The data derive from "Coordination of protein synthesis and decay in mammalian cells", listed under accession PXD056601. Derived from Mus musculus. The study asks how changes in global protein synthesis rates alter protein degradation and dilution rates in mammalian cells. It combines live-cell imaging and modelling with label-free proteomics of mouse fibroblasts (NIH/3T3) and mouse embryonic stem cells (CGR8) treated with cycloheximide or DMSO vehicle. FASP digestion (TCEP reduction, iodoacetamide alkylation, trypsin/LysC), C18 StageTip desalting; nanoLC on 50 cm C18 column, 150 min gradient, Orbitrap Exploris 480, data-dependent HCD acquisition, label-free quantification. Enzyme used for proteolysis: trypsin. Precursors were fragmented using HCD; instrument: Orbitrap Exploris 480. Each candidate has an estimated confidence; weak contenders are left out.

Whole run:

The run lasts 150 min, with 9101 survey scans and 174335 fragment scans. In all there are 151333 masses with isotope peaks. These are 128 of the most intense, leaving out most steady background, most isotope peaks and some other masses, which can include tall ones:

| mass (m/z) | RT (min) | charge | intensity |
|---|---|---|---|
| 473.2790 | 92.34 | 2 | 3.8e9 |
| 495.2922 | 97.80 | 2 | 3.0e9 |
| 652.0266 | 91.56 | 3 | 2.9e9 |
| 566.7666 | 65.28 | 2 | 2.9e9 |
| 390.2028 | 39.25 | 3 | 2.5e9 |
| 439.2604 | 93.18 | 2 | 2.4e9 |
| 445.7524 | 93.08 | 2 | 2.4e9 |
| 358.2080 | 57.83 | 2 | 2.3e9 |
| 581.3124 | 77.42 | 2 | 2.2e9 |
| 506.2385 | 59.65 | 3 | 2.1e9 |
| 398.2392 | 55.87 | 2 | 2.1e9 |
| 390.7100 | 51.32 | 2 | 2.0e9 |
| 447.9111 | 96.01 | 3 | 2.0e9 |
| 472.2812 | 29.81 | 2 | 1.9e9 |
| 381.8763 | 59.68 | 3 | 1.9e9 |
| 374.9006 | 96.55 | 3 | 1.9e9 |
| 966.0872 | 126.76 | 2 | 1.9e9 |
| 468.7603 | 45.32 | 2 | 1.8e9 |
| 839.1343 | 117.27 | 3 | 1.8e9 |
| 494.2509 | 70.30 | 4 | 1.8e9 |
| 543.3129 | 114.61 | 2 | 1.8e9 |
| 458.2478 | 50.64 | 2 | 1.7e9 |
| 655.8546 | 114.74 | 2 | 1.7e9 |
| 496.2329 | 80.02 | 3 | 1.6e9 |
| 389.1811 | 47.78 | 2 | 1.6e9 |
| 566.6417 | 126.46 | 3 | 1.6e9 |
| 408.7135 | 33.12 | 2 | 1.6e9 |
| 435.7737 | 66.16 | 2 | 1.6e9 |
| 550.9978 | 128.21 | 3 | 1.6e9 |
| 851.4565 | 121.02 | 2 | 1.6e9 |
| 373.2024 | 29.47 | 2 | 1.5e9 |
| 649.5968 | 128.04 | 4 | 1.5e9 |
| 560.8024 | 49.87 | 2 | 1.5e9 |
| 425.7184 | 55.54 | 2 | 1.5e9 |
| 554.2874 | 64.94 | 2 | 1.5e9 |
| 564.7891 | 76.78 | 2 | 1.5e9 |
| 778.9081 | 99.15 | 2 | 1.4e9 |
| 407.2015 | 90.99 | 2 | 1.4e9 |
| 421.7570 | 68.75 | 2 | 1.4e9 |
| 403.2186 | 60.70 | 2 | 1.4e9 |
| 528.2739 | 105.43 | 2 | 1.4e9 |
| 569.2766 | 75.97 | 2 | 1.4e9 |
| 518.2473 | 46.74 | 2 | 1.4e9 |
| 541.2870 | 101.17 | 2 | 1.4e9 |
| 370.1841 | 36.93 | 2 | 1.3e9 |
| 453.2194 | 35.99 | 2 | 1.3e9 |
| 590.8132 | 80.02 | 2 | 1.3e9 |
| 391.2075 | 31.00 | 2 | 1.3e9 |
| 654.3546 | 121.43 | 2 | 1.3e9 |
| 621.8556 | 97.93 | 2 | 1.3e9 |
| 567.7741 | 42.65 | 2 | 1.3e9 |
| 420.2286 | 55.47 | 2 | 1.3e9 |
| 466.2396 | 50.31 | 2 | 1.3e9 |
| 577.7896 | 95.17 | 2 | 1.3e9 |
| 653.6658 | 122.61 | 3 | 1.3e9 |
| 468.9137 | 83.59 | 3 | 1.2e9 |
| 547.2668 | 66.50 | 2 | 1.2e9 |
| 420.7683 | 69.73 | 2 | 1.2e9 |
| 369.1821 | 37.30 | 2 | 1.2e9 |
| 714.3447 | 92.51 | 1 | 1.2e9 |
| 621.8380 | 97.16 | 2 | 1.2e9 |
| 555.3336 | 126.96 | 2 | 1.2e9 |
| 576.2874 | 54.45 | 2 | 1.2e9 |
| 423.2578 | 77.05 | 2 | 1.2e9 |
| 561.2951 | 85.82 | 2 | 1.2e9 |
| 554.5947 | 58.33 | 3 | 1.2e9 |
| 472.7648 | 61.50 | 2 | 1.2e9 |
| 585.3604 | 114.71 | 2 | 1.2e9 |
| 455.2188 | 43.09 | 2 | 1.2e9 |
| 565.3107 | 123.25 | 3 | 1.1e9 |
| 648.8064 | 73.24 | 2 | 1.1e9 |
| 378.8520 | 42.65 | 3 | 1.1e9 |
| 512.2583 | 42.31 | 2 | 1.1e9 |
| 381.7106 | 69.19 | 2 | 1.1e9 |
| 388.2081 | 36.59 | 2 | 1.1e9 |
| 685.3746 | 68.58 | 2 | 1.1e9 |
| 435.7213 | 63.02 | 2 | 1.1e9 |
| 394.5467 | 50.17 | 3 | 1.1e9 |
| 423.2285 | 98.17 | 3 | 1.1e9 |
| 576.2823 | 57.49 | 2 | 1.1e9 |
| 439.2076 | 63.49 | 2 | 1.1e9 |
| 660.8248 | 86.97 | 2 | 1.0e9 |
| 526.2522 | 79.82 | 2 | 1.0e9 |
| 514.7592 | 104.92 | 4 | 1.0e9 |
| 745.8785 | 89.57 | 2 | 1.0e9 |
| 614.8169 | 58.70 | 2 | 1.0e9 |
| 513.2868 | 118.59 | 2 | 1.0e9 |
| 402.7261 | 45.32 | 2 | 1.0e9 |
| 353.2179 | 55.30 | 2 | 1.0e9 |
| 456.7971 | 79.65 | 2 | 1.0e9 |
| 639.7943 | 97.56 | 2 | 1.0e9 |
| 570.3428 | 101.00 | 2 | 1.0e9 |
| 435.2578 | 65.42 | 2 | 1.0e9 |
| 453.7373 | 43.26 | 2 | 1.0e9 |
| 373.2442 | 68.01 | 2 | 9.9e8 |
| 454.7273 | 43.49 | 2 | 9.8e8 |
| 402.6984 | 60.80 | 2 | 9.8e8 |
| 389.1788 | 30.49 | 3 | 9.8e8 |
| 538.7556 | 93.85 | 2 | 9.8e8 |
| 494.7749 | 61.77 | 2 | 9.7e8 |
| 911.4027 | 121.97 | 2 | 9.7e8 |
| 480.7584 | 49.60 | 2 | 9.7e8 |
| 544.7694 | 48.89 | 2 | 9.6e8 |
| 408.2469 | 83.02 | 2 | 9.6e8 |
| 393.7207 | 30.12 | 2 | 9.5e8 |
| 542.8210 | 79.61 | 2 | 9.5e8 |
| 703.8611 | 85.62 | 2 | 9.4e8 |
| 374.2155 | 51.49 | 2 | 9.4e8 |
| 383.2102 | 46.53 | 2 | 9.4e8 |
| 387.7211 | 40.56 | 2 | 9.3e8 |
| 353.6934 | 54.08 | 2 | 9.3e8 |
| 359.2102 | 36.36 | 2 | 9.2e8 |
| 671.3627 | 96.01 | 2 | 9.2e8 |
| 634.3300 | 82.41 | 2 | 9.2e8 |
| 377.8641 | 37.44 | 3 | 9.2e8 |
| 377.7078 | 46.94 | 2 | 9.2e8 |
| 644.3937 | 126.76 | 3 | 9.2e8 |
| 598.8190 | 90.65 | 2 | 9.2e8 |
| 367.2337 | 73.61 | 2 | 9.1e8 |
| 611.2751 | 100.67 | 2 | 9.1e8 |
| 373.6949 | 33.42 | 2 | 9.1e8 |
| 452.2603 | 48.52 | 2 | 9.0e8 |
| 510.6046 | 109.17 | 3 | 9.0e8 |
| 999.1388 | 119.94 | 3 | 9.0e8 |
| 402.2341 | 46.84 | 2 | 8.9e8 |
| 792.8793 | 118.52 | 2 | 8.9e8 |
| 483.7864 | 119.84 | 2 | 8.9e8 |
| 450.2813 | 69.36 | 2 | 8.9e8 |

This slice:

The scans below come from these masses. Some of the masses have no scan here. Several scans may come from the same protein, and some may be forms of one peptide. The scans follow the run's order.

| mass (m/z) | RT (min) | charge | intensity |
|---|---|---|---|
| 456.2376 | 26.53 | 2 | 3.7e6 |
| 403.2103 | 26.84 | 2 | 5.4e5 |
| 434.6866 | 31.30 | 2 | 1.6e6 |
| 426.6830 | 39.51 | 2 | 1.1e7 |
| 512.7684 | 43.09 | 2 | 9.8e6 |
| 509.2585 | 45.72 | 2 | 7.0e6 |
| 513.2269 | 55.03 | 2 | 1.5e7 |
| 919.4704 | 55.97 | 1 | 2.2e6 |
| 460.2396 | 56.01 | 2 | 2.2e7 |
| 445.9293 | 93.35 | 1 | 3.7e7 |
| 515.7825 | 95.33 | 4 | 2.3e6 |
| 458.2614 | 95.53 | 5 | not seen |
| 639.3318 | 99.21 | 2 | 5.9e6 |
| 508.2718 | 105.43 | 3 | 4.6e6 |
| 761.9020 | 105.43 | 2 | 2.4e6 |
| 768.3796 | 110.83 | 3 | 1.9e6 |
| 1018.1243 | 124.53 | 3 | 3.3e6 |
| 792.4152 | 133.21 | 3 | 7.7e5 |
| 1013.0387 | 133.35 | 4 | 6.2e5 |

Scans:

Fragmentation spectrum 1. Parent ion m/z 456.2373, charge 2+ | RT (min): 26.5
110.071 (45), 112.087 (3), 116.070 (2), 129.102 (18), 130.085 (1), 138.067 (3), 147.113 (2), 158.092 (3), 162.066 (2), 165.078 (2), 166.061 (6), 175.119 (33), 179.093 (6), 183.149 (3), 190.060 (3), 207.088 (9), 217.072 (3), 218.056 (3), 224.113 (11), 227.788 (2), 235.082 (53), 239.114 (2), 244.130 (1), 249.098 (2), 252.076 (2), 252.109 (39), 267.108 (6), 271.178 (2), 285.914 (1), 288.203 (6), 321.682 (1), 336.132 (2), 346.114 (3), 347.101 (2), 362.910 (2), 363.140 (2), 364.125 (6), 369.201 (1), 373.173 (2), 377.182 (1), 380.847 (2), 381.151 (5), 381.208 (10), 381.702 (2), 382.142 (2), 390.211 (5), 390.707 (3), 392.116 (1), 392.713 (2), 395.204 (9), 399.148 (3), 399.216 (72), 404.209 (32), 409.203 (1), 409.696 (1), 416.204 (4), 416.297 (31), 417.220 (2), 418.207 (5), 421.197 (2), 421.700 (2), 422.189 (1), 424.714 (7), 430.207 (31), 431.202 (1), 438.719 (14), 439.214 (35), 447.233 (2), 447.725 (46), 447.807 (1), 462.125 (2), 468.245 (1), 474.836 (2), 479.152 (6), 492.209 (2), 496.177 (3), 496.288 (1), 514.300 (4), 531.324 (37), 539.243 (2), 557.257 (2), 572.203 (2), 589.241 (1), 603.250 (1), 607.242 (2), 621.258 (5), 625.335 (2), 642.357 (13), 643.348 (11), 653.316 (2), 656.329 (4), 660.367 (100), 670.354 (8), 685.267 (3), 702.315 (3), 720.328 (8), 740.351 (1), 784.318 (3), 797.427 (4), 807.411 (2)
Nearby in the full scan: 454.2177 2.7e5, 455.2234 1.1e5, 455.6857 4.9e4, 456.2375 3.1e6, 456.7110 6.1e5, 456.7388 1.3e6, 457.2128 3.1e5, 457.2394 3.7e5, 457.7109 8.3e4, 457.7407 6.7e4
Match: NHEDKIR
Confidence: 0.99
Source protein: EH domain-containing protein 1 (Ehd1, Q9WVK4)
Ions assigned:
y1: 175.12
y2: 288.20
y3: 416.30
y4: 531.32
y5: 660.37
y6: 797.43
y6(2+): 399.22
b2: 252.11
b3: 381.15
b4: 496.18
y1-NH3: 158.09
y2-NH3: 271.18
y4-NH3: 514.30
y5-H2O: 642.36
y5-H2O(2+): 321.68
y6-H2O(2+): 390.21
y6-NH3(2+): 390.71
b2-NH3: 235.08
b3-H2O: 363.14
b3-NH3: 364.13
b4-NH3: 479.15
b5-NH3: 607.24
b6-NH3: 720.33
a2: 224.11
precursor-H2O(2+): 447.23
precursor-NH3(2+): 447.73
int. HE-CO: 239.11
int. DK: 244.13
int. HE-H2O: 249.10
int. HE: 267.11
int. EDK: 373.17
imm. H: 110.07
imm. R-NH3: 112.09

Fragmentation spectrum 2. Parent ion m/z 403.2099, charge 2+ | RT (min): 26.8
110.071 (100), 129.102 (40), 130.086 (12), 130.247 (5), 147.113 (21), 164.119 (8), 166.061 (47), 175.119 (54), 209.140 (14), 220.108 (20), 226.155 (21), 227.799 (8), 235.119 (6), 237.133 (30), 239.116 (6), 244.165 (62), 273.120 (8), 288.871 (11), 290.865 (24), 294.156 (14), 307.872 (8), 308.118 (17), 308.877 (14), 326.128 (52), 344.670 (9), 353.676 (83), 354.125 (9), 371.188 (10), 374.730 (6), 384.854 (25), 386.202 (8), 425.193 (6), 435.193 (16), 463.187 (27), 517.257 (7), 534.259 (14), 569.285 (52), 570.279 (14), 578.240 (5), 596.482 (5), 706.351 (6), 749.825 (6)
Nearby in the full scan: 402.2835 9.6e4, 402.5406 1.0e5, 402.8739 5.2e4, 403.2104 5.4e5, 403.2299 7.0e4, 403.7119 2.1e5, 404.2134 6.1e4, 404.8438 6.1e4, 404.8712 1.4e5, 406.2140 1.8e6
Match: VHGMHPK
Confidence: 0.99
Source protein: Zinc finger MYND domain-containing protein 11 (Zmynd11, Q8R5C8)
Ions assigned:
y1: 147.11
y2: 244.17
y5: 569.29
y6: 706.35
y6(2+): 353.68
b2: 237.13
b3: 294.16
b4: 425.19
y1-H2O: 129.10
y1-NH3: 130.09
y2-H2O: 226.16
a2: 209.14
int. HP: 235.12
int. HGM: 326.13
int. HGMH: 463.19
imm. H: 110.07

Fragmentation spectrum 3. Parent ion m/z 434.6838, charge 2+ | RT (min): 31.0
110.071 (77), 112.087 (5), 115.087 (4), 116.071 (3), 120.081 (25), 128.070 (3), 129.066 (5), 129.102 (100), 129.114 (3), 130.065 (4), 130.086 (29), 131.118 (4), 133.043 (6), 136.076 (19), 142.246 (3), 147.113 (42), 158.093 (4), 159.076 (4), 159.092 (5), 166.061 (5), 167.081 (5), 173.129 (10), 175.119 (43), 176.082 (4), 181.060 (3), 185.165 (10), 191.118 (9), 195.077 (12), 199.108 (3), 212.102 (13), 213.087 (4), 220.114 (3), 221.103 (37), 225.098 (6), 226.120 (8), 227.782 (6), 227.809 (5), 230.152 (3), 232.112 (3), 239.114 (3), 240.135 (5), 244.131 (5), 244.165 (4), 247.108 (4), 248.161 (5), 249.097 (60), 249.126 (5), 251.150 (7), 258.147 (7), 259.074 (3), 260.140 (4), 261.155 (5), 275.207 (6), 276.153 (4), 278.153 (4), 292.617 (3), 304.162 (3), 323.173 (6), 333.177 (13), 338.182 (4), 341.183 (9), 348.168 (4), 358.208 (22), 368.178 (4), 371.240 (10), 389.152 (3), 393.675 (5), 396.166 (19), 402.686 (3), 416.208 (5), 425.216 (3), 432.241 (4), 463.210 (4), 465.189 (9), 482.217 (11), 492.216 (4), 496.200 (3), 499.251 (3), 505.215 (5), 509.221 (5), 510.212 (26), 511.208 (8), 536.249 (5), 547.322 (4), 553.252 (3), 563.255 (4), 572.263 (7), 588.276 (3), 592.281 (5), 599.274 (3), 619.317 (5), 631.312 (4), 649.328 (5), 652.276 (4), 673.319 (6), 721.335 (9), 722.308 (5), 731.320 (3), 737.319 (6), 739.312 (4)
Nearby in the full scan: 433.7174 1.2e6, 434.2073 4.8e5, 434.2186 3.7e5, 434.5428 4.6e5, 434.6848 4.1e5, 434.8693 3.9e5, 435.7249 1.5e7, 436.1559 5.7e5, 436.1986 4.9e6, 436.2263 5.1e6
Match: EM(ox)C(cam)VGEK
Confidence: 0.90
Source protein: Peptidyl-prolyl cis-trans isomerase FKBP9 (Fkbp9, Q9Z247)
Ions assigned:
y1: 147.11
y2: 276.15
y3: 333.18
y4: 432.24
y5: 592.28
y6: 739.31
y1-H2O: 129.10
y1-NH3: 130.09
y2-H2O: 258.15
b2-CH4SO: 213.09
b2-H2O: 259.07
imm. C(cam): 133.04

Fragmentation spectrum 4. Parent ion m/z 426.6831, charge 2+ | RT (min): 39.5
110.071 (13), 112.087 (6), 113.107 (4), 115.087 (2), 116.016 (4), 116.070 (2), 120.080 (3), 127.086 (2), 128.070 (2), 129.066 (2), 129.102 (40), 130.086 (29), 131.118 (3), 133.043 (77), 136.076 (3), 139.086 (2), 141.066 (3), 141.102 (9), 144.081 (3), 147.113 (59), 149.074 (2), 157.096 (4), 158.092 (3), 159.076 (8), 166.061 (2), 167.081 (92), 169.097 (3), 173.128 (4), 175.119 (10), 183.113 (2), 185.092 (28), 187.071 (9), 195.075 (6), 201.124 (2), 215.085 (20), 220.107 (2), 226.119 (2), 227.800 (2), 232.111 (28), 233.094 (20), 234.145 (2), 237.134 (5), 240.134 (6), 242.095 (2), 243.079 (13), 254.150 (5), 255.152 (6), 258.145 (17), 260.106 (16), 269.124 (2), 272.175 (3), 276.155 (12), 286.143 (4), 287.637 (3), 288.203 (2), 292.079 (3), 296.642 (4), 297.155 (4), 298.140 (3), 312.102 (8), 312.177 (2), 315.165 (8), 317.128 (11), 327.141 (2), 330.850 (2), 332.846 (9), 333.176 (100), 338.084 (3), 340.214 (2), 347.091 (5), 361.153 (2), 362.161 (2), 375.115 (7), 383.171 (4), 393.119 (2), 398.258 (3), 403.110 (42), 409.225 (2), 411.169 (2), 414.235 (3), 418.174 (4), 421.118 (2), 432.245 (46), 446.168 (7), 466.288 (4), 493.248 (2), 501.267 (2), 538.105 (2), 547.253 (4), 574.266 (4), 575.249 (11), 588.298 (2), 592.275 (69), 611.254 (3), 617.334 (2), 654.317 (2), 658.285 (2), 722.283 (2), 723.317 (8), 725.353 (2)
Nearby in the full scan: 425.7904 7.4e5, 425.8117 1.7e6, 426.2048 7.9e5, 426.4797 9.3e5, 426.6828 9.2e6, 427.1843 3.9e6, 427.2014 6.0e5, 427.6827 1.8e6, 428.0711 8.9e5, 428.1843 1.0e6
Relative to scan 3, the neutral mass is about 16.00 Da lighter. Recurring here: scan 3's y1, y2, y3, y4 and y5. Moved by the same mass: that scan's y6 to 723.32.
Match: EMC(cam)VGEK
Confidence: 0.99
Source protein: Peptidyl-prolyl cis-trans isomerase FKBP9 (Fkbp9, Q9Z247)
Ions assigned:
y1: 147.11
y2: 276.16
y3: 333.18
y4: 432.25
y5: 592.28
y5(2+): 296.64
y6: 723.32
y6(2+): 362.16
b3: 421.12
y1-H2O: 129.10
y1-NH3: 130.09
y2-H2O: 258.15
y3-H2O: 315.17
y4-H2O: 414.24
y5-H2O: 574.27
y5-NH3: 575.25
y5-H2O(2+): 287.64
b2-H2O: 243.08
b3-H2O: 403.11
a2: 233.09
precursor-NH3(2+): 418.17
int. VG: 157.10
int. GE-CO: 159.08
int. GE: 187.07
int. C(cam)V-CO: 232.11
int. C(cam)V: 260.11
int. MC(cam): 292.08
int. C(cam)VG: 317.13
int. C(cam)VGE: 446.17
imm. C(cam): 133.04

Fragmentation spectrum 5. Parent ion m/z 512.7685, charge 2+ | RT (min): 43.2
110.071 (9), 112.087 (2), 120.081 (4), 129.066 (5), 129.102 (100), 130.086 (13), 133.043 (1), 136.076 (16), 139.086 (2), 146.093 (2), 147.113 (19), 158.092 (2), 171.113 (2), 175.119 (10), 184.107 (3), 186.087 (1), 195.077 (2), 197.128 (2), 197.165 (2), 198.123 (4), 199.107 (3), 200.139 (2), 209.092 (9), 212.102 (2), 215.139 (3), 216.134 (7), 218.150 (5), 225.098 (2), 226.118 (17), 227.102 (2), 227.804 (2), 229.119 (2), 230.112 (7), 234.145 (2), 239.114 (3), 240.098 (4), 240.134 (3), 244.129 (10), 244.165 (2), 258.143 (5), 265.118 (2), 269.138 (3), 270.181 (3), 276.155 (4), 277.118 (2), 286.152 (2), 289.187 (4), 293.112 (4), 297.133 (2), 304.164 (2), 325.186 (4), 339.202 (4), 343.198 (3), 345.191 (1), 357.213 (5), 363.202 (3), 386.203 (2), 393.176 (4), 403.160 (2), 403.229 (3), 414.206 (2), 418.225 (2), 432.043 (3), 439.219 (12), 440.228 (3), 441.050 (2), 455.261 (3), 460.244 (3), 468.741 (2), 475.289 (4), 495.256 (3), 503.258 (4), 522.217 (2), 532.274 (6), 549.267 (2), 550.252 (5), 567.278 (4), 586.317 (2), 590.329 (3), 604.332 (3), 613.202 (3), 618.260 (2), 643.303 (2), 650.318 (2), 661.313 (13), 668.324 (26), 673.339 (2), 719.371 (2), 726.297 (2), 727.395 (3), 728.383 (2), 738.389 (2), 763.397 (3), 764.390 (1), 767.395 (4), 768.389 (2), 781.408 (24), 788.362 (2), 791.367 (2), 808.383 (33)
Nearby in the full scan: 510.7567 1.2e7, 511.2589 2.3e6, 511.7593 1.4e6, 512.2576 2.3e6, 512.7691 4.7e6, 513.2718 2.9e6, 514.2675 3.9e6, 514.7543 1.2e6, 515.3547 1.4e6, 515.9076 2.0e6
Match: DKITQYEK
Confidence: 0.99
Source protein: Eukaryotic translation initiation factor 3 subunit J-B (Eif3j2, Q66JS6) (or a close relative)
Ions assigned:
y1: 147.11
y2: 276.16
y3: 439.22
y4: 567.28
y5: 668.32
y6: 781.41
b2: 244.13
b3: 357.21
b5: 586.32
y1-H2O: 129.10
y1-NH3: 130.09
y2-H2O: 258.14
y4-H2O: 549.27
y4-NH3: 550.25
y5-H2O: 650.32
y6-H2O: 763.40
b2-H2O: 226.12
b2-NH3: 227.10
b3-H2O: 339.20
a2: 216.13
int. ITQ-H2O: 325.19
int. ITQ: 343.20
int. TQY: 393.18
int. TQYE: 522.22
imm. Y: 136.08
Likely co-fragmented peptide: SKFEEVER [z=2] - y1 175.12, y2 304.16, b3 363.20, y3 403.23, y4 532.27, y5 661.31, y6 808.38

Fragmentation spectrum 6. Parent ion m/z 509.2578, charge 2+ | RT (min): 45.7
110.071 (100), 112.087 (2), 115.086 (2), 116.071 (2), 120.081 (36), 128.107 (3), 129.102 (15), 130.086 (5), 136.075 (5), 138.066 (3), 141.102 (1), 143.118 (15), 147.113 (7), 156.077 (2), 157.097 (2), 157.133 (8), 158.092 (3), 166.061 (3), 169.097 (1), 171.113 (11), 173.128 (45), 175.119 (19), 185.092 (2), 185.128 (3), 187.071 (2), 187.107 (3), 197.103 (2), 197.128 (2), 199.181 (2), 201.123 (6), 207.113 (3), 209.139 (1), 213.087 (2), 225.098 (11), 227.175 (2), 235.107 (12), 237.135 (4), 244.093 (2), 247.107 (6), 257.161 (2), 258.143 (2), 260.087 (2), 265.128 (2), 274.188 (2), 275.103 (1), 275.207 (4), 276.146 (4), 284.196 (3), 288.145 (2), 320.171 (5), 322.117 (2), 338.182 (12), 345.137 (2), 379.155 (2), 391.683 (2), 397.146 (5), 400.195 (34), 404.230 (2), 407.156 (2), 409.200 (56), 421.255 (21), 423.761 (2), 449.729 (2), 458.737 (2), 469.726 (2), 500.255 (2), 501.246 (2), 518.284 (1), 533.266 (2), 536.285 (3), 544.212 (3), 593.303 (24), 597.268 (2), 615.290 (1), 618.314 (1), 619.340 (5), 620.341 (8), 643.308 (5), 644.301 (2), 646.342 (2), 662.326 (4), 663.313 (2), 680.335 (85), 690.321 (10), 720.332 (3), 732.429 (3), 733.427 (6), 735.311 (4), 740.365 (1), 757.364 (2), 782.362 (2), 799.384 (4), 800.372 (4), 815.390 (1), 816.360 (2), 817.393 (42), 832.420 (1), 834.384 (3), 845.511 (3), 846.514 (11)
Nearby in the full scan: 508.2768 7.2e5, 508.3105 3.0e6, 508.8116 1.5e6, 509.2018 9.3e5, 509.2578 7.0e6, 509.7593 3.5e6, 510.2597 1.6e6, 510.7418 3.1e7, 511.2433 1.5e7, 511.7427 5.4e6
Match: TVHSGDFVR
Confidence: 0.99
Source protein: Peptidyl-prolyl cis-trans isomerase FKBP9 (Fkbp9, Q9Z247)
Ions assigned:
y1: 175.12
y2: 274.19
y3: 421.26
y4: 536.29
y5: 593.30
y6: 680.34
y7: 817.39
y7(2+): 409.20
y8(2+): 458.74
b2: 201.12
b3: 338.18
b6: 597.27
y1-NH3: 158.09
y2-NH3: 257.16
y3-NH3: 404.23
y6-H2O: 662.33
y6-NH3: 663.31
y7-H2O: 799.38
y7-NH3: 800.37
y7-H2O(2+): 400.20
y8-H2O(2+): 449.73
b3-H2O: 320.17
a2: 173.13
precursor-H2O(2+): 500.26
int. HS-CO: 197.10
int. VH-CO: 209.14
int. HS: 225.10
int. VH: 237.14
int. SGD: 260.09
int. HSGD: 397.15
int. SGDF: 407.16
imm. H: 110.07
imm. R-NH3: 112.09
imm. F: 120.08
Likely co-fragmented peptide: AVLLTQDKK [z=2] - y1 147.11, b2 171.11, y2 275.21, b3 284.20, y5 619.34, y6 732.43, y7 845.51

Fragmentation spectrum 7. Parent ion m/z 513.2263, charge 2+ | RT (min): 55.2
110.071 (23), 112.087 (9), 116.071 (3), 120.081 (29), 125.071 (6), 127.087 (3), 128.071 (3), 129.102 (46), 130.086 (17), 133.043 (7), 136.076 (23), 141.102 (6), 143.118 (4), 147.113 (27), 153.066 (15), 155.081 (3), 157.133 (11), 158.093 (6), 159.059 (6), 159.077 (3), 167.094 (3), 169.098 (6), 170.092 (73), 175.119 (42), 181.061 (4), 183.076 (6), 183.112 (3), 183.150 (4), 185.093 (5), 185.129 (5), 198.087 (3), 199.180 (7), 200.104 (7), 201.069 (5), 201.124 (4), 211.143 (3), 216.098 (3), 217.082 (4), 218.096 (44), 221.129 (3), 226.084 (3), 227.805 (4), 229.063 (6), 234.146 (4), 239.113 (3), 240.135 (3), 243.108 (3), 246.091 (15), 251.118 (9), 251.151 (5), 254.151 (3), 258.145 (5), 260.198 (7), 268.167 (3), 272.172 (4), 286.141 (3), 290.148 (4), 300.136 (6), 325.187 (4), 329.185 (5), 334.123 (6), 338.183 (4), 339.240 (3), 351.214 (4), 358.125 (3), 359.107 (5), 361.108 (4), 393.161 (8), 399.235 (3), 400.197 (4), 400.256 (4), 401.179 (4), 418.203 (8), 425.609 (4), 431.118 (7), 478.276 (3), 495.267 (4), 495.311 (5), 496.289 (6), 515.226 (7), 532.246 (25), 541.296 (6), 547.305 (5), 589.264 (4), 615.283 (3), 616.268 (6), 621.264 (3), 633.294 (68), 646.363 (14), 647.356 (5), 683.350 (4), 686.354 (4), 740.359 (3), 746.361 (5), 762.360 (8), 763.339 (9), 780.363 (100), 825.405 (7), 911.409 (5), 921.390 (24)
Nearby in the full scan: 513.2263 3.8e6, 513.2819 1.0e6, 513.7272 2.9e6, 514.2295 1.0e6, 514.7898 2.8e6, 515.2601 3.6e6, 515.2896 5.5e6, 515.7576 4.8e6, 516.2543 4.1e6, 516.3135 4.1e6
Match: NMFTNQDR
Confidence: 0.99
Source protein: Peptidyl-prolyl cis-trans isomerase FKBP9 (Fkbp9, Q9Z247)
Ions assigned:
y1: 175.12
y2: 290.15
y3: 418.20
y4: 532.25
y5: 633.29
y6: 780.36
y7: 911.41
b2: 246.09
b3: 393.16
y1-NH3: 158.09
y3-H2O: 400.20
y3-NH3: 401.18
y4-NH3: 515.23
y5-H2O: 615.28
y5-NH3: 616.27
y6-H2O: 762.36
y6-NH3: 763.34
b2-NH3: 229.06
a2: 218.10
int. TN-H2O: 198.09
int. TN: 216.10
int. NQ: 243.11
imm. R-NH3: 112.09
imm. F: 120.08

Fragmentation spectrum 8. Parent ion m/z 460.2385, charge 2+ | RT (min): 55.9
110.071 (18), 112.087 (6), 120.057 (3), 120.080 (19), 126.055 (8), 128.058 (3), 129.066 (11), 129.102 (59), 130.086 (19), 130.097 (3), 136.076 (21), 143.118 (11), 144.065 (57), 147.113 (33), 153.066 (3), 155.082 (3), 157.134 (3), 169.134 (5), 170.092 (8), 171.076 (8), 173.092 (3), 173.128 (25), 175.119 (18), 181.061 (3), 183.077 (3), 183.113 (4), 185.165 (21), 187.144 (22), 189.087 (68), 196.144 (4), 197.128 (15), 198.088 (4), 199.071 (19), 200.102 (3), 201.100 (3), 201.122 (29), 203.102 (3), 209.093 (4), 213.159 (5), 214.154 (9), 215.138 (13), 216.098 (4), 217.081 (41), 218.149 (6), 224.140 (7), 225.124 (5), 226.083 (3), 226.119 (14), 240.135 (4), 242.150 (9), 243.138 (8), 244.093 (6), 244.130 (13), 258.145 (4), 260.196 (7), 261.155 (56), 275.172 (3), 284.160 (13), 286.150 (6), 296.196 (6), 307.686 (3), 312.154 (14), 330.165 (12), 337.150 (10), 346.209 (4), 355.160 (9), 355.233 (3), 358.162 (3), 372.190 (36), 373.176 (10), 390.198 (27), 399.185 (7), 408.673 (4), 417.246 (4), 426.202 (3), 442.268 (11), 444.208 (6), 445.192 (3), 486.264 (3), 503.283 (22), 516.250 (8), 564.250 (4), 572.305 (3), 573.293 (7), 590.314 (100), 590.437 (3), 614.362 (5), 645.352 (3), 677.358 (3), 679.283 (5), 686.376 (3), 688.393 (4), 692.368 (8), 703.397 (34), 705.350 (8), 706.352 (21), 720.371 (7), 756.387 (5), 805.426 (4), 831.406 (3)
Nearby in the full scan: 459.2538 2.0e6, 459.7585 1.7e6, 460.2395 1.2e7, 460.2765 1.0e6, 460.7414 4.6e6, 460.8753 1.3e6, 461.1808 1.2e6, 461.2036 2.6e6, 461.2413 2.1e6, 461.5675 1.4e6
Match: DTISIENK
Confidence: 0.99
Source protein: Peptidyl-prolyl cis-trans isomerase FKBP9 (Fkbp9, Q9Z247)
Ions assigned:
y1: 147.11
y2: 261.16
y3: 390.20
y4: 503.28
y5: 590.31
y6: 703.40
b2: 217.08
b3: 330.17
y1-H2O: 129.10
y1-NH3: 130.09
y2-NH3: 244.13
y3-H2O: 372.19
y4-H2O(2+): 243.14
y5-H2O: 572.31
y5-NH3: 573.29
y6-NH3: 686.38
b2-H2O: 199.07
b3-H2O: 312.15
b4-H2O: 399.19
a2: 189.09
int. IS-CO: 173.13
int. IS-H2O: 183.11
int. TI-CO: 187.14
int. TI-H2O: 197.13
int. IS: 201.12
int. TI: 215.14
int. EN-CO: 216.10
int. EN-H2O: 226.08
int. EN: 244.09
int. SIEN: 444.21

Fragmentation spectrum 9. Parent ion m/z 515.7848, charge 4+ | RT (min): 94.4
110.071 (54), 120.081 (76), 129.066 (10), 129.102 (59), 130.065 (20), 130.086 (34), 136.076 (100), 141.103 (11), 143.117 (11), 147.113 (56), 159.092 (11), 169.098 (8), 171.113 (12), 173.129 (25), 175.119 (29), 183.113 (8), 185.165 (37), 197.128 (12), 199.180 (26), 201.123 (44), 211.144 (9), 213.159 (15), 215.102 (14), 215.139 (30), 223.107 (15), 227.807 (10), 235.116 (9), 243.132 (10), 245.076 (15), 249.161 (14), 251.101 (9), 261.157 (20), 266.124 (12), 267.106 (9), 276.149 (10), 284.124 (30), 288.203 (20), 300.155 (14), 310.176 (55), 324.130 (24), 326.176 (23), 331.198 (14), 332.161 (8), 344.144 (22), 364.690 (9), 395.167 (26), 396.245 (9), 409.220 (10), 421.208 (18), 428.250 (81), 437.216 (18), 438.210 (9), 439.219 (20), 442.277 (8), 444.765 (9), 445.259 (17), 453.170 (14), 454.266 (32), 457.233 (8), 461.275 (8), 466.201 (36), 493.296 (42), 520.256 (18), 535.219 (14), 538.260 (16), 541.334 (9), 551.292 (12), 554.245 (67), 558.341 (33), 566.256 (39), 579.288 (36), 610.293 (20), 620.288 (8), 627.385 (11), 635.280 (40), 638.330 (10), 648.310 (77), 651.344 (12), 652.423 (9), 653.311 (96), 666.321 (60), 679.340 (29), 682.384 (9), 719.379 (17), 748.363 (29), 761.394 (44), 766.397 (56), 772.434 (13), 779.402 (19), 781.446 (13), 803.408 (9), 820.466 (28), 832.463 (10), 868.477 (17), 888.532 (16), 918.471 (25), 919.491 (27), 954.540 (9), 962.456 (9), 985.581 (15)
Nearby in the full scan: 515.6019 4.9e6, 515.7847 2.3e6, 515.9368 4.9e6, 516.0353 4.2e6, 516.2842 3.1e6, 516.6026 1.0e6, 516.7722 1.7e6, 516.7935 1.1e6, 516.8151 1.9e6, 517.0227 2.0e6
Match: LEGHELPADLPPHLIPPSK
Confidence: 0.99
Source protein: EH domain-containing protein 1 (Ehd1, Q9WVK4)
Ions assigned:
y1: 147.11
y3: 331.20
y4: 428.25
y5: 541.33
y7(2+): 396.25
y8: 888.53
y8(2+): 444.77
y9: 985.58
y9(2+): 493.30
b2: 243.13
b3: 300.16
b4: 437.22
b5: 566.26
b6: 679.34
b9: 962.46
y1-H2O: 129.10
y1-NH3: 130.09
y13-H2O(2+): 682.38
a2: 215.14
a4: 409.22
a5: 538.26
a6: 651.34
int. PAD: 284.12
int. EGH: 324.13
int. LPPH: 445.26
int. EGHE: 453.17
int. PPHLI: 558.34
imm. H: 110.07
Likely co-fragmented peptide: AGHEALSIIVDEYK [z=3] - b2 129.07, b3 266.12, y2 310.18, b4 395.17, y3 439.22, b5 466.20, y4 554.25, b6 579.29, y5 653.31, b7 666.32, y6 766.40, b8 779.40

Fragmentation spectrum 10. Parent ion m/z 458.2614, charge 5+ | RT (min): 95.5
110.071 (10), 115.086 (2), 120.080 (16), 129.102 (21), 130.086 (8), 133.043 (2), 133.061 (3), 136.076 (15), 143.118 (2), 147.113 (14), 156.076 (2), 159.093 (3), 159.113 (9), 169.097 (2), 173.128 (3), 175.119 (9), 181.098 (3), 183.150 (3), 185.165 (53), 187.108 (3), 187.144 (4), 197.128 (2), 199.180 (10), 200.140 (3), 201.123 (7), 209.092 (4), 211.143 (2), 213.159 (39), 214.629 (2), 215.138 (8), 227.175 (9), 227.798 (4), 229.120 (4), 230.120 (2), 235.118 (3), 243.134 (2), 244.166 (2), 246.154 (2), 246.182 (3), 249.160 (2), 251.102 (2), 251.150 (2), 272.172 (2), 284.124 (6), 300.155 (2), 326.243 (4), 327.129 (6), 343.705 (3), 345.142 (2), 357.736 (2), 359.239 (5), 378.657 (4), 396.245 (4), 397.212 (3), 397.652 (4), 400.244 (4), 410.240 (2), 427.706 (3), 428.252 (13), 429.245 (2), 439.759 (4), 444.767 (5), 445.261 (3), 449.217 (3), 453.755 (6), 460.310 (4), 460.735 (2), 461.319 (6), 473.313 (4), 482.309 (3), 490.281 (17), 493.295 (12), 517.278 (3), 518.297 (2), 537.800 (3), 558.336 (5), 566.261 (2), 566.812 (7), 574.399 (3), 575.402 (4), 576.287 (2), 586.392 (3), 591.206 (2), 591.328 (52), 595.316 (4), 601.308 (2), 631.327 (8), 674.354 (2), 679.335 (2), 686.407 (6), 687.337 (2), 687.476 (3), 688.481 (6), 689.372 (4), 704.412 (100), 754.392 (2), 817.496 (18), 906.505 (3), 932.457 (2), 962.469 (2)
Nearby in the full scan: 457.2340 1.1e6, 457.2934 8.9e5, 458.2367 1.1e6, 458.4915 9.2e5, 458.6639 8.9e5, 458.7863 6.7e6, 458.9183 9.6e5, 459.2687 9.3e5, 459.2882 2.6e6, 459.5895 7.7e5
Compared with scan 9, the neutral mass is about 227.16 Da heavier. Recurring here: scan 9's y1, y4, y7(2+), y8(2+) and y9(2+). Shifted by that mass: scan 9's b6 to 906.51 (b8 here).
Match: VKLEGHELPADLPPHLIPPSK
Confidence: 0.90
Source protein: EH domain-containing protein 1 (Ehd1, Q9WVK4)
Ions assigned:
y1: 147.11
y4: 428.25
y4(2+): 214.63
y7(2+): 396.25
y8(2+): 444.77
y9(2+): 493.30
b7(2+): 397.21
b8: 906.51
b8(2+): 453.76
b10(2+): 537.80
b11(2+): 595.32
y1-H2O: 129.10
y1-NH3: 130.09
y4-H2O: 410.24
b2-NH3: 211.14
imm. H: 110.07
Likely co-fragmented peptide: VLLTMIAR [z=2] - y1 175.12, b2 213.16, y2 246.15, b3 326.24, y3 359.24, y4 490.28, y5 591.33, y6 704.41, y7 817.50

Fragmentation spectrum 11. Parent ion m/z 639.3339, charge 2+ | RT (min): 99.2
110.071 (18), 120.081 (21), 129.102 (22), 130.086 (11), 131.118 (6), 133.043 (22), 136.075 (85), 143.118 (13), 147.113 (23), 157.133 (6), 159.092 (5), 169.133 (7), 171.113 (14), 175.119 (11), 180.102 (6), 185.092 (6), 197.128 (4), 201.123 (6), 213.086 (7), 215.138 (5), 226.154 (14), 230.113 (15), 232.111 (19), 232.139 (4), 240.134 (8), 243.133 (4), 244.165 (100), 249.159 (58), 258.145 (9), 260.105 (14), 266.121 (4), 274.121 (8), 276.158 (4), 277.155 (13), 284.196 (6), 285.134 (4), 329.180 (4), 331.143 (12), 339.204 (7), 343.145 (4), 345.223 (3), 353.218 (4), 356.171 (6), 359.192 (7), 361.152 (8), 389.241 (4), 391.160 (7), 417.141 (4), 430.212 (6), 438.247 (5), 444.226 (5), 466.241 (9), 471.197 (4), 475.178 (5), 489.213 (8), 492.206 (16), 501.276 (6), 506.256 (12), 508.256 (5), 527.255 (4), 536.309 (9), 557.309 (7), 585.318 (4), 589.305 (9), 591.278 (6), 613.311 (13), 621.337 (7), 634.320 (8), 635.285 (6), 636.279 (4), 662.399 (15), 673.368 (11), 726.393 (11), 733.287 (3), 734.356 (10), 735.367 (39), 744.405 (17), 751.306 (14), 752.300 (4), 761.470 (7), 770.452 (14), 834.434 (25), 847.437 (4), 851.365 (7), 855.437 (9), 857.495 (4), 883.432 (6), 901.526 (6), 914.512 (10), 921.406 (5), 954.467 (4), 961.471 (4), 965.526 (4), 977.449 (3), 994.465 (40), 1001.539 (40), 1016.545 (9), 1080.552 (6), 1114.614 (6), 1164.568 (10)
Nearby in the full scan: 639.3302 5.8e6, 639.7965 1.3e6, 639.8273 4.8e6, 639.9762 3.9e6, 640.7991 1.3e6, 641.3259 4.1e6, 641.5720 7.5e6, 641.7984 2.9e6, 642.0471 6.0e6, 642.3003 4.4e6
Match: LGIC(cam)VTQFDPK
Confidence: 0.99
Source protein: Selenocysteine-specific elongation factor (Eefsec, Q9JHW4)
Ions assigned:
y1: 147.11
y2: 244.17
y3: 359.19
y4: 506.26
y5: 634.32
y6: 735.37
y7: 834.43
y8: 994.47
y10: 1164.57
b2: 171.11
b3: 284.20
b4: 444.23
y1-H2O: 129.10
y1-NH3: 130.09
y2-H2O: 226.15
a2: 143.12
int. VTQ: 329.18
int. GIC(cam): 331.14
int. C(cam)VT-H2O: 343.15
int. C(cam)VT: 361.15
int. QFD: 391.16
int. GIC(cam)V: 430.21
int. C(cam)VTQ: 489.21
int. TQFD: 492.21
imm. F: 120.08
imm. C(cam): 133.04
Likely co-fragmented peptide: HQLEIFDALGSQAC(cam)SNK [z=3] - b5 621.34, y8 851.37, b7 883.43, b8 954.47

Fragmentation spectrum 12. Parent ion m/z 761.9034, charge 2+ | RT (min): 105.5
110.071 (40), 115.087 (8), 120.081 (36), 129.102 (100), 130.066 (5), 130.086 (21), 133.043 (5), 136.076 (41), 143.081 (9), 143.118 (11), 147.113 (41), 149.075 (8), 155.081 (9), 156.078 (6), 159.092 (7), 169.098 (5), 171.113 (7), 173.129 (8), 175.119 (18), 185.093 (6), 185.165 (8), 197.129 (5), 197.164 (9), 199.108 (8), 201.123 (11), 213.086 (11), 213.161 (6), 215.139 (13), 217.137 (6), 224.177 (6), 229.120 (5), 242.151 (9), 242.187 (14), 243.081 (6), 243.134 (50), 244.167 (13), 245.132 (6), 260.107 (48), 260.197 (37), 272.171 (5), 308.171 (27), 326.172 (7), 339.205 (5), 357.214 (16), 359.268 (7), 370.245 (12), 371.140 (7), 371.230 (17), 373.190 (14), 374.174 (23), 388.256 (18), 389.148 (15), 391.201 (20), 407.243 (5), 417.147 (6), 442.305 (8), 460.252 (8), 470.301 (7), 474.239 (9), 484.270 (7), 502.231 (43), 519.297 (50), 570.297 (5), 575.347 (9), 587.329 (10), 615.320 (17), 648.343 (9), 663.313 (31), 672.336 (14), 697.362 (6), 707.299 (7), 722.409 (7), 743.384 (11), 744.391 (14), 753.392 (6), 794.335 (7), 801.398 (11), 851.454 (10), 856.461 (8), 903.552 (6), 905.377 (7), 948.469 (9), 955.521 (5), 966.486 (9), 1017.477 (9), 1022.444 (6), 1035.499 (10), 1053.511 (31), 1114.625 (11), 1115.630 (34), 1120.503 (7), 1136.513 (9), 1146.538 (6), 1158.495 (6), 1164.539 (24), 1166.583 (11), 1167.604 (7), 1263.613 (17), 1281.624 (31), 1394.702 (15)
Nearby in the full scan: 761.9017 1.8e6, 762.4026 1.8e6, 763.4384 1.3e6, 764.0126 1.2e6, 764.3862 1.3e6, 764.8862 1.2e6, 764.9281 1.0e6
Match: KLDISDEFSEVIK
Confidence: 0.99
Source protein: EH domain-containing protein 1 (Ehd1, Q9WVK4) (or a close relative)
Ions assigned:
y1: 147.11
y2: 260.20
y3: 359.27
y5: 575.35
y6: 722.41
y7: 851.45
y8: 966.49
y9: 1053.51
y10: 1166.58
y11: 1281.62
y12: 1394.70
b2: 242.19
b3: 357.21
b4: 470.30
b7: 801.40
b8: 948.47
b9: 1035.50
b10: 1164.54
b11: 1263.61
y1-H2O: 129.10
y1-NH3: 130.09
b2-H2O: 224.18
b3-H2O: 339.21
b9-H2O: 1017.48
b10-H2O: 1146.54
a4: 442.31
precursor-NH3(2+): 753.39
imm. F: 120.08

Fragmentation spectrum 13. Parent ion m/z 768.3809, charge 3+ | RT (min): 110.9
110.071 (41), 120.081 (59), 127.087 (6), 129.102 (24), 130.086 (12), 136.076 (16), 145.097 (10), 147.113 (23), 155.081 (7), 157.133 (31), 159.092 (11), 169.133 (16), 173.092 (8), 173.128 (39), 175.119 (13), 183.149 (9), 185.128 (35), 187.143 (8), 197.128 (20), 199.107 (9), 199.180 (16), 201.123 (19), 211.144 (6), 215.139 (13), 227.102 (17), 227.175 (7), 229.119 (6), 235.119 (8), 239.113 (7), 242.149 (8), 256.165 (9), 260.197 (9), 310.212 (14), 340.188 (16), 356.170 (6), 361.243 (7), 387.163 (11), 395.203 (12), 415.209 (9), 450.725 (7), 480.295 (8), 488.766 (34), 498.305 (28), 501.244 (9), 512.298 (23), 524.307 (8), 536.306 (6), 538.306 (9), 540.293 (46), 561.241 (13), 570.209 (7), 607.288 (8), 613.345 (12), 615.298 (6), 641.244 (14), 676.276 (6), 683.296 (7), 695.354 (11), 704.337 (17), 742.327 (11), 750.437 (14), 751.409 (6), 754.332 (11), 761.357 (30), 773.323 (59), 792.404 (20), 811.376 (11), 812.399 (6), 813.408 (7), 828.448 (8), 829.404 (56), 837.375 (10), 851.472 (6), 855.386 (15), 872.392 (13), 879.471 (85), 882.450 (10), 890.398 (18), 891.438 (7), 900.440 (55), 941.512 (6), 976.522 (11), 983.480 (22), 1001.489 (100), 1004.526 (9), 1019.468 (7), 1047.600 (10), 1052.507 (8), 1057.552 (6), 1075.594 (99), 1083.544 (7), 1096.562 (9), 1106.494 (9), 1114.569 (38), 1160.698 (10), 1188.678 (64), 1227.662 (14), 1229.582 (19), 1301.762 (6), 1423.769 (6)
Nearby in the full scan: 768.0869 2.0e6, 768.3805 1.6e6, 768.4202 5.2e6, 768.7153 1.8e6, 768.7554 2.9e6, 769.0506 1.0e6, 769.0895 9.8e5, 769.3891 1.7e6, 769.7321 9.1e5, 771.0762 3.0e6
Match: LAVSSELQIQQSFVPDEC(cam)PR
Confidence: 0.95
Source protein: Peptidyl-prolyl cis-trans isomerase FKBP9 (Fkbp9, Q9Z247)
Ions assigned:
y1: 175.12
y4: 561.24
y5: 676.28
y6: 773.32
y6(2+): 387.16
y7: 872.39
y8: 1019.47
y9: 1106.49
b2: 185.13
b8: 828.45
b9: 941.51
a2: 157.13
imm. F: 120.08

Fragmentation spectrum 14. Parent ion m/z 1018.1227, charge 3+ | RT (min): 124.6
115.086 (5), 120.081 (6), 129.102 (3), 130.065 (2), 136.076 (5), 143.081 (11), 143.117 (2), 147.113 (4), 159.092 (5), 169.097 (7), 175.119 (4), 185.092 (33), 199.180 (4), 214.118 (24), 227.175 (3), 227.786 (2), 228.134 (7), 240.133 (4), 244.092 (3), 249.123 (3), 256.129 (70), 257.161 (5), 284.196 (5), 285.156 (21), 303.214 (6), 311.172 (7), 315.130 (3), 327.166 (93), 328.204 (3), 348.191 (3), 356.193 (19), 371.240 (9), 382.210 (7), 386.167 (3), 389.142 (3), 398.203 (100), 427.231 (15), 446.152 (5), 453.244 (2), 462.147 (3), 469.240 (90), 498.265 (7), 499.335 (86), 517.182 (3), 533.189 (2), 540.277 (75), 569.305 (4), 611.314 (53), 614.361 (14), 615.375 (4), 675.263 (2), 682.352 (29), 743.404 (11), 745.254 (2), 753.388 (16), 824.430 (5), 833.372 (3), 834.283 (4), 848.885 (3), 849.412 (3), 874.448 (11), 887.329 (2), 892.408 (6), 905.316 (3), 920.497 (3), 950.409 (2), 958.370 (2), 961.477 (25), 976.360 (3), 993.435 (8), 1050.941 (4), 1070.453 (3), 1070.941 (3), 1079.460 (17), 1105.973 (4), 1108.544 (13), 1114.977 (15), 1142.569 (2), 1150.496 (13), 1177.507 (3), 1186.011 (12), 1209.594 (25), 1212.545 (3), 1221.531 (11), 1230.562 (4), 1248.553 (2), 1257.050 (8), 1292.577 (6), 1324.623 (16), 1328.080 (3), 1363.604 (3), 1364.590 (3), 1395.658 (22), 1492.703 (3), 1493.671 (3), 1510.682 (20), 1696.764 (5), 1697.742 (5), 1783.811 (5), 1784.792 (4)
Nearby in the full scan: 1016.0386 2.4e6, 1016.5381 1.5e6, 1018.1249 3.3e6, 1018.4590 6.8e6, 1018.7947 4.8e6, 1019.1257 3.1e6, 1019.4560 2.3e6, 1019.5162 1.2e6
Match: (ac)-AAAAAAAAAAAAGDSDSWDADTFSMEDPVRK
Confidence: 0.99
Source protein: Eukaryotic translation initiation factor 3 subunit J-B (Eif3j2, Q66JS6)
Ions assigned:
y1: 147.11
y2: 303.21
y4: 499.34
y5: 614.36
y6: 743.40
y7: 874.45
y8: 961.48
y9: 1108.54
y10: 1209.59
y11: 1324.62
y12: 1395.66
y13: 1510.68
y14: 1696.76
y14(2+): 848.89
y15(2+): 892.41
y17(2+): 993.44
y18(2+): 1050.94
y19(2+): 1079.46
y20(2+): 1114.98
y21(2+): 1150.50
y22(2+): 1186.01
y23(2+): 1221.53
y24(2+): 1257.05
y25(2+): 1292.58
y26(2+): 1328.08
y27(2+): 1363.60
b2: 185.09
b3: 256.13
b4: 327.17
b5: 398.20
b6: 469.24
b7: 540.28
b8: 611.31
b9: 682.35
b10: 753.39
b11: 824.43
y1-H2O: 129.10
y19-H2O(2+): 1070.45
y19-NH3(2+): 1070.94
y20-H2O(2+): 1105.97
y22-NH3(2+): 1177.51
a3: 228.13
int. AA-CO: 115.09
int. AA: 143.08
int. AAA: 214.12
int. AGD: 244.09
int. TF: 249.12
int. AAAA: 285.16
int. AAGD: 315.13
imm. F: 120.08
imm. W: 159.09

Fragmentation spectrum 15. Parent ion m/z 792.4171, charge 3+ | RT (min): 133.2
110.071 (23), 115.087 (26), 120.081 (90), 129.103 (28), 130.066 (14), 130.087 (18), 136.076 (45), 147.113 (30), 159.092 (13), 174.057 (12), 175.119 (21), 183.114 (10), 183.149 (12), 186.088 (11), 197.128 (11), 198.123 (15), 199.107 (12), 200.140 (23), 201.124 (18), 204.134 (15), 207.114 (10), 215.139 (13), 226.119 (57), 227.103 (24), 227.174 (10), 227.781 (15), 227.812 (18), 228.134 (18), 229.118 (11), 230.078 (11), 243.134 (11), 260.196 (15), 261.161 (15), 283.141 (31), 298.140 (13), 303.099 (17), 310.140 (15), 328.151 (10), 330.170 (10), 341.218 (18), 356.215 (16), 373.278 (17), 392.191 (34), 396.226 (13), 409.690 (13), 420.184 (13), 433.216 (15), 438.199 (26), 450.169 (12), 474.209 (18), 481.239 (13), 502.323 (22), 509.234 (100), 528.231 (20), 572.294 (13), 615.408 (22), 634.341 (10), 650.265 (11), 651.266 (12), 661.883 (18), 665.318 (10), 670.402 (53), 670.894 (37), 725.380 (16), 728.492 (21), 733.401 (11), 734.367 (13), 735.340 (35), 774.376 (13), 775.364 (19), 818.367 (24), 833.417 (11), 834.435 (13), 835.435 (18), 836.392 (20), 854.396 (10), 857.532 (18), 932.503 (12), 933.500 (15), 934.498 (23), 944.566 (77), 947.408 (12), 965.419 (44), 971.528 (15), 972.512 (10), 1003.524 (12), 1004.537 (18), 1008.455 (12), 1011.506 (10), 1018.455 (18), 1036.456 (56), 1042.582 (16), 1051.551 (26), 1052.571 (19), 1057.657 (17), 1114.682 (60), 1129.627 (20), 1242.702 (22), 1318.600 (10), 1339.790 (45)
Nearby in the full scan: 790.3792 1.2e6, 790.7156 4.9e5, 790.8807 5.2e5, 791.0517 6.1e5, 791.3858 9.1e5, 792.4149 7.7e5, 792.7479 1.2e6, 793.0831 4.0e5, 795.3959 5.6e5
Match: PGGPEAPETEAPQGISELIELLK
Confidence: 0.99
Source protein: Selenocysteine-specific elongation factor (Eefsec, Q9JHW4)
Ions assigned:
y1: 147.11
y2: 260.20
y3: 373.28
y4: 502.32
y5: 615.41
y6: 728.49
y7: 857.53
y8: 944.57
y9: 1057.66
y10: 1114.68
y12: 1339.79
y12(2+): 670.40
b5: 438.20
b6: 509.23
b8: 735.34
b9: 836.39
b10: 965.42
b11: 1036.46
b14: 1318.60
y1-H2O: 129.10
y1-NH3: 130.09
y12-NH3(2+): 661.88
b5-H2O: 420.18
b9-H2O: 818.37
b10-H2O: 947.41
b11-H2O: 1018.46
a6: 481.24
int. PQG: 283.14
int. PEA: 298.14
int. PET-H2O: 310.14
int. PET: 328.15
int. ELI: 356.22
int. PQGI: 396.23
int. PETEA: 528.23

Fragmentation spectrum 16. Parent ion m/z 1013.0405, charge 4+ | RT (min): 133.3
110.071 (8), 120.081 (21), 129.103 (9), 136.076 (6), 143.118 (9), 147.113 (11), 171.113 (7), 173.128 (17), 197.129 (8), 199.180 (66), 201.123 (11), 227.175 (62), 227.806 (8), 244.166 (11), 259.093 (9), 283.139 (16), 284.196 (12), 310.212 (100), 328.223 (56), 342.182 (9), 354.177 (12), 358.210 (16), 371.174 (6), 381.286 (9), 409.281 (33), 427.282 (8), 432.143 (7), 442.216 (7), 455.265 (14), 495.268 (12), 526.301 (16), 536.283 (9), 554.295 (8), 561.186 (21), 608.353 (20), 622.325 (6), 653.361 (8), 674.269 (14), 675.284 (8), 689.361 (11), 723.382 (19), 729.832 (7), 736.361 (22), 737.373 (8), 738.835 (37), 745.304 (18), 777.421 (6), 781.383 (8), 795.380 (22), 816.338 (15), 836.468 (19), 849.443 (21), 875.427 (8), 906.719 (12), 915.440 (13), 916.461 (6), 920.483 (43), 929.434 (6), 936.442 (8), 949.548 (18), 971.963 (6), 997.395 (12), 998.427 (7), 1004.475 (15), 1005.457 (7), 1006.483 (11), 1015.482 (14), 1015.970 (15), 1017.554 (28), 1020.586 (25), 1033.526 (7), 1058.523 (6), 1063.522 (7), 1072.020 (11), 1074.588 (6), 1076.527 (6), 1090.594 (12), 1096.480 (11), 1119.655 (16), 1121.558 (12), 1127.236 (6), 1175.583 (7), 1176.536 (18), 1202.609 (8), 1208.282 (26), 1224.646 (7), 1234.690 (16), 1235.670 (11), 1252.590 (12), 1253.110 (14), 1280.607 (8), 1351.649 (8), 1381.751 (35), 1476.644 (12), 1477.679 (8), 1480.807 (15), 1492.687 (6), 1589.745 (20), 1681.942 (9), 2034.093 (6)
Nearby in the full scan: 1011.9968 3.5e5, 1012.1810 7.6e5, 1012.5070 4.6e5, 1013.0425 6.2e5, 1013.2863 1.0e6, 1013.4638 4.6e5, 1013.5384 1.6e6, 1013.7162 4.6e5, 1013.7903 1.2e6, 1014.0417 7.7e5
Match: IITVPPFLAYGEEGDGKDIPGQASLVFDVALLDLHNPK
Confidence: 0.90
Source protein: Peptidyl-prolyl cis-trans isomerase FKBP9 (Fkbp9, Q9Z247)
Ions assigned:
y1: 147.11
y2: 244.17
y3: 358.21
y4: 495.27
y5: 608.35
y6: 723.38
y7: 836.47
y8: 949.55
y9: 1020.59
y10: 1119.66
y11: 1234.69
y12: 1381.75
y13: 1480.81
y19: 2034.09
y19(2+): 1017.55
y34(3+): 1208.28
b2: 227.18
b3: 328.22
y1-H2O: 129.10
b3-H2O: 310.21
b4-H2O: 409.28
a2: 199.18
int. TV-CO: 173.13
int. VP: 197.13
int. TV: 201.12
int. EE: 259.09
int. PGQ: 283.14
int. PPF: 342.18
int. PGQA: 354.18
int. PPFL: 455.27
int. PPFLA: 526.30
int. PGQASL: 554.30
imm. H: 110.07
imm. F: 120.08
imm. Y: 136.08
Likely co-fragmented peptide: GILGYTEDQVVSC(cam)DFNSNSHSSTFDAGAGIALNDNFVK [z=4] - b2 171.11, b3 284.20, y5 622.33, y6 736.36, y7 849.44, y8 920.48, b10 1076.53, y10 1090.59

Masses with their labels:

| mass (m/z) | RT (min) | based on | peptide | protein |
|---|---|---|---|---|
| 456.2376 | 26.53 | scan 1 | NHEDKIR | Ehd1 |
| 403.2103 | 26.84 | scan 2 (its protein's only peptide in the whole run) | VHGMHPK | Zmynd11 (rests on one peptide) |
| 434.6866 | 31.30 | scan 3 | EM(ox)C(cam)VGEK | Fkbp9 |
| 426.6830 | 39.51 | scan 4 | EMC(cam)VGEK | Fkbp9 |
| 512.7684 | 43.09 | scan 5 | DKITQYEK | Eif3j2 (or a close relative) |
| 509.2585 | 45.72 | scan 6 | TVHSGDFVR | Fkbp9 |
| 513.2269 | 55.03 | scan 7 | NMFTNQDR | Fkbp9 |
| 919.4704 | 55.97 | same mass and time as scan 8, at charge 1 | DTISIENK | Fkbp9 |
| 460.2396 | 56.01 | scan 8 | DTISIENK | Fkbp9 |
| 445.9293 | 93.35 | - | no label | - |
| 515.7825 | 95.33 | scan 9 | LEGHELPADLPPHLIPPSK | Ehd1 |
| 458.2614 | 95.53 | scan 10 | VKLEGHELPADLPPHLIPPSK | Ehd1 |
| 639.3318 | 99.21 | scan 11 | LGIC(cam)VTQFDPK | Eefsec |
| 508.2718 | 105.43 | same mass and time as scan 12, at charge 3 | KLDISDEFSEVIK | Ehd1 (or a close relative) |
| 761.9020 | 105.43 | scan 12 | KLDISDEFSEVIK | Ehd1 (or a close relative) |
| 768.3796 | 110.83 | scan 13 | LAVSSELQIQQSFVPDEC(cam)PR | Fkbp9 |
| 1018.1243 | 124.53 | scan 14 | (ac)-AAAAAAAAAAAAGDSDSWDADTFSMEDPVRK | Eif3j2 |
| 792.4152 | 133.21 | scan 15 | PGGPEAPETEAPQGISELIELLK | Eefsec |
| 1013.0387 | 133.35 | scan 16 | IITVPPFLAYGEEGDGKDIPGQASLVFDVALLDLHNPK | Fkbp9 |

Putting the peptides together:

- Scans 1, 9, 10 and 12: 4 peptides of EH domain-containing protein 1 (Ehd1, Q9WVK4). These scans cover residues 193-205, 209-215 and 510-530 of its 534 residues. 1 of the peptides could also come from a close relative.
- Scans 3, 4, 6, 7, 8, 13 and 16: 6 peptides of Peptidyl-prolyl cis-trans isomerase FKBP9 (Fkbp9, Q9Z247). These scans cover residues 30-58, 220-265, 435-441 and 540-547 of its 570 residues.
- Scans 5 and 14: 2 peptides of Eukaryotic translation initiation factor 3 subunit J-B (Eif3j2, Q66JS6). These scans cover residues 2-32 and 170-177 of its 263 residues. 1 of the peptides could also come from a close relative.
- Scans 11 and 15: 2 peptides of Selenocysteine-specific elongation factor (Eefsec, Q9JHW4). These scans cover residues 174-196 and 272-282 of its 583 residues.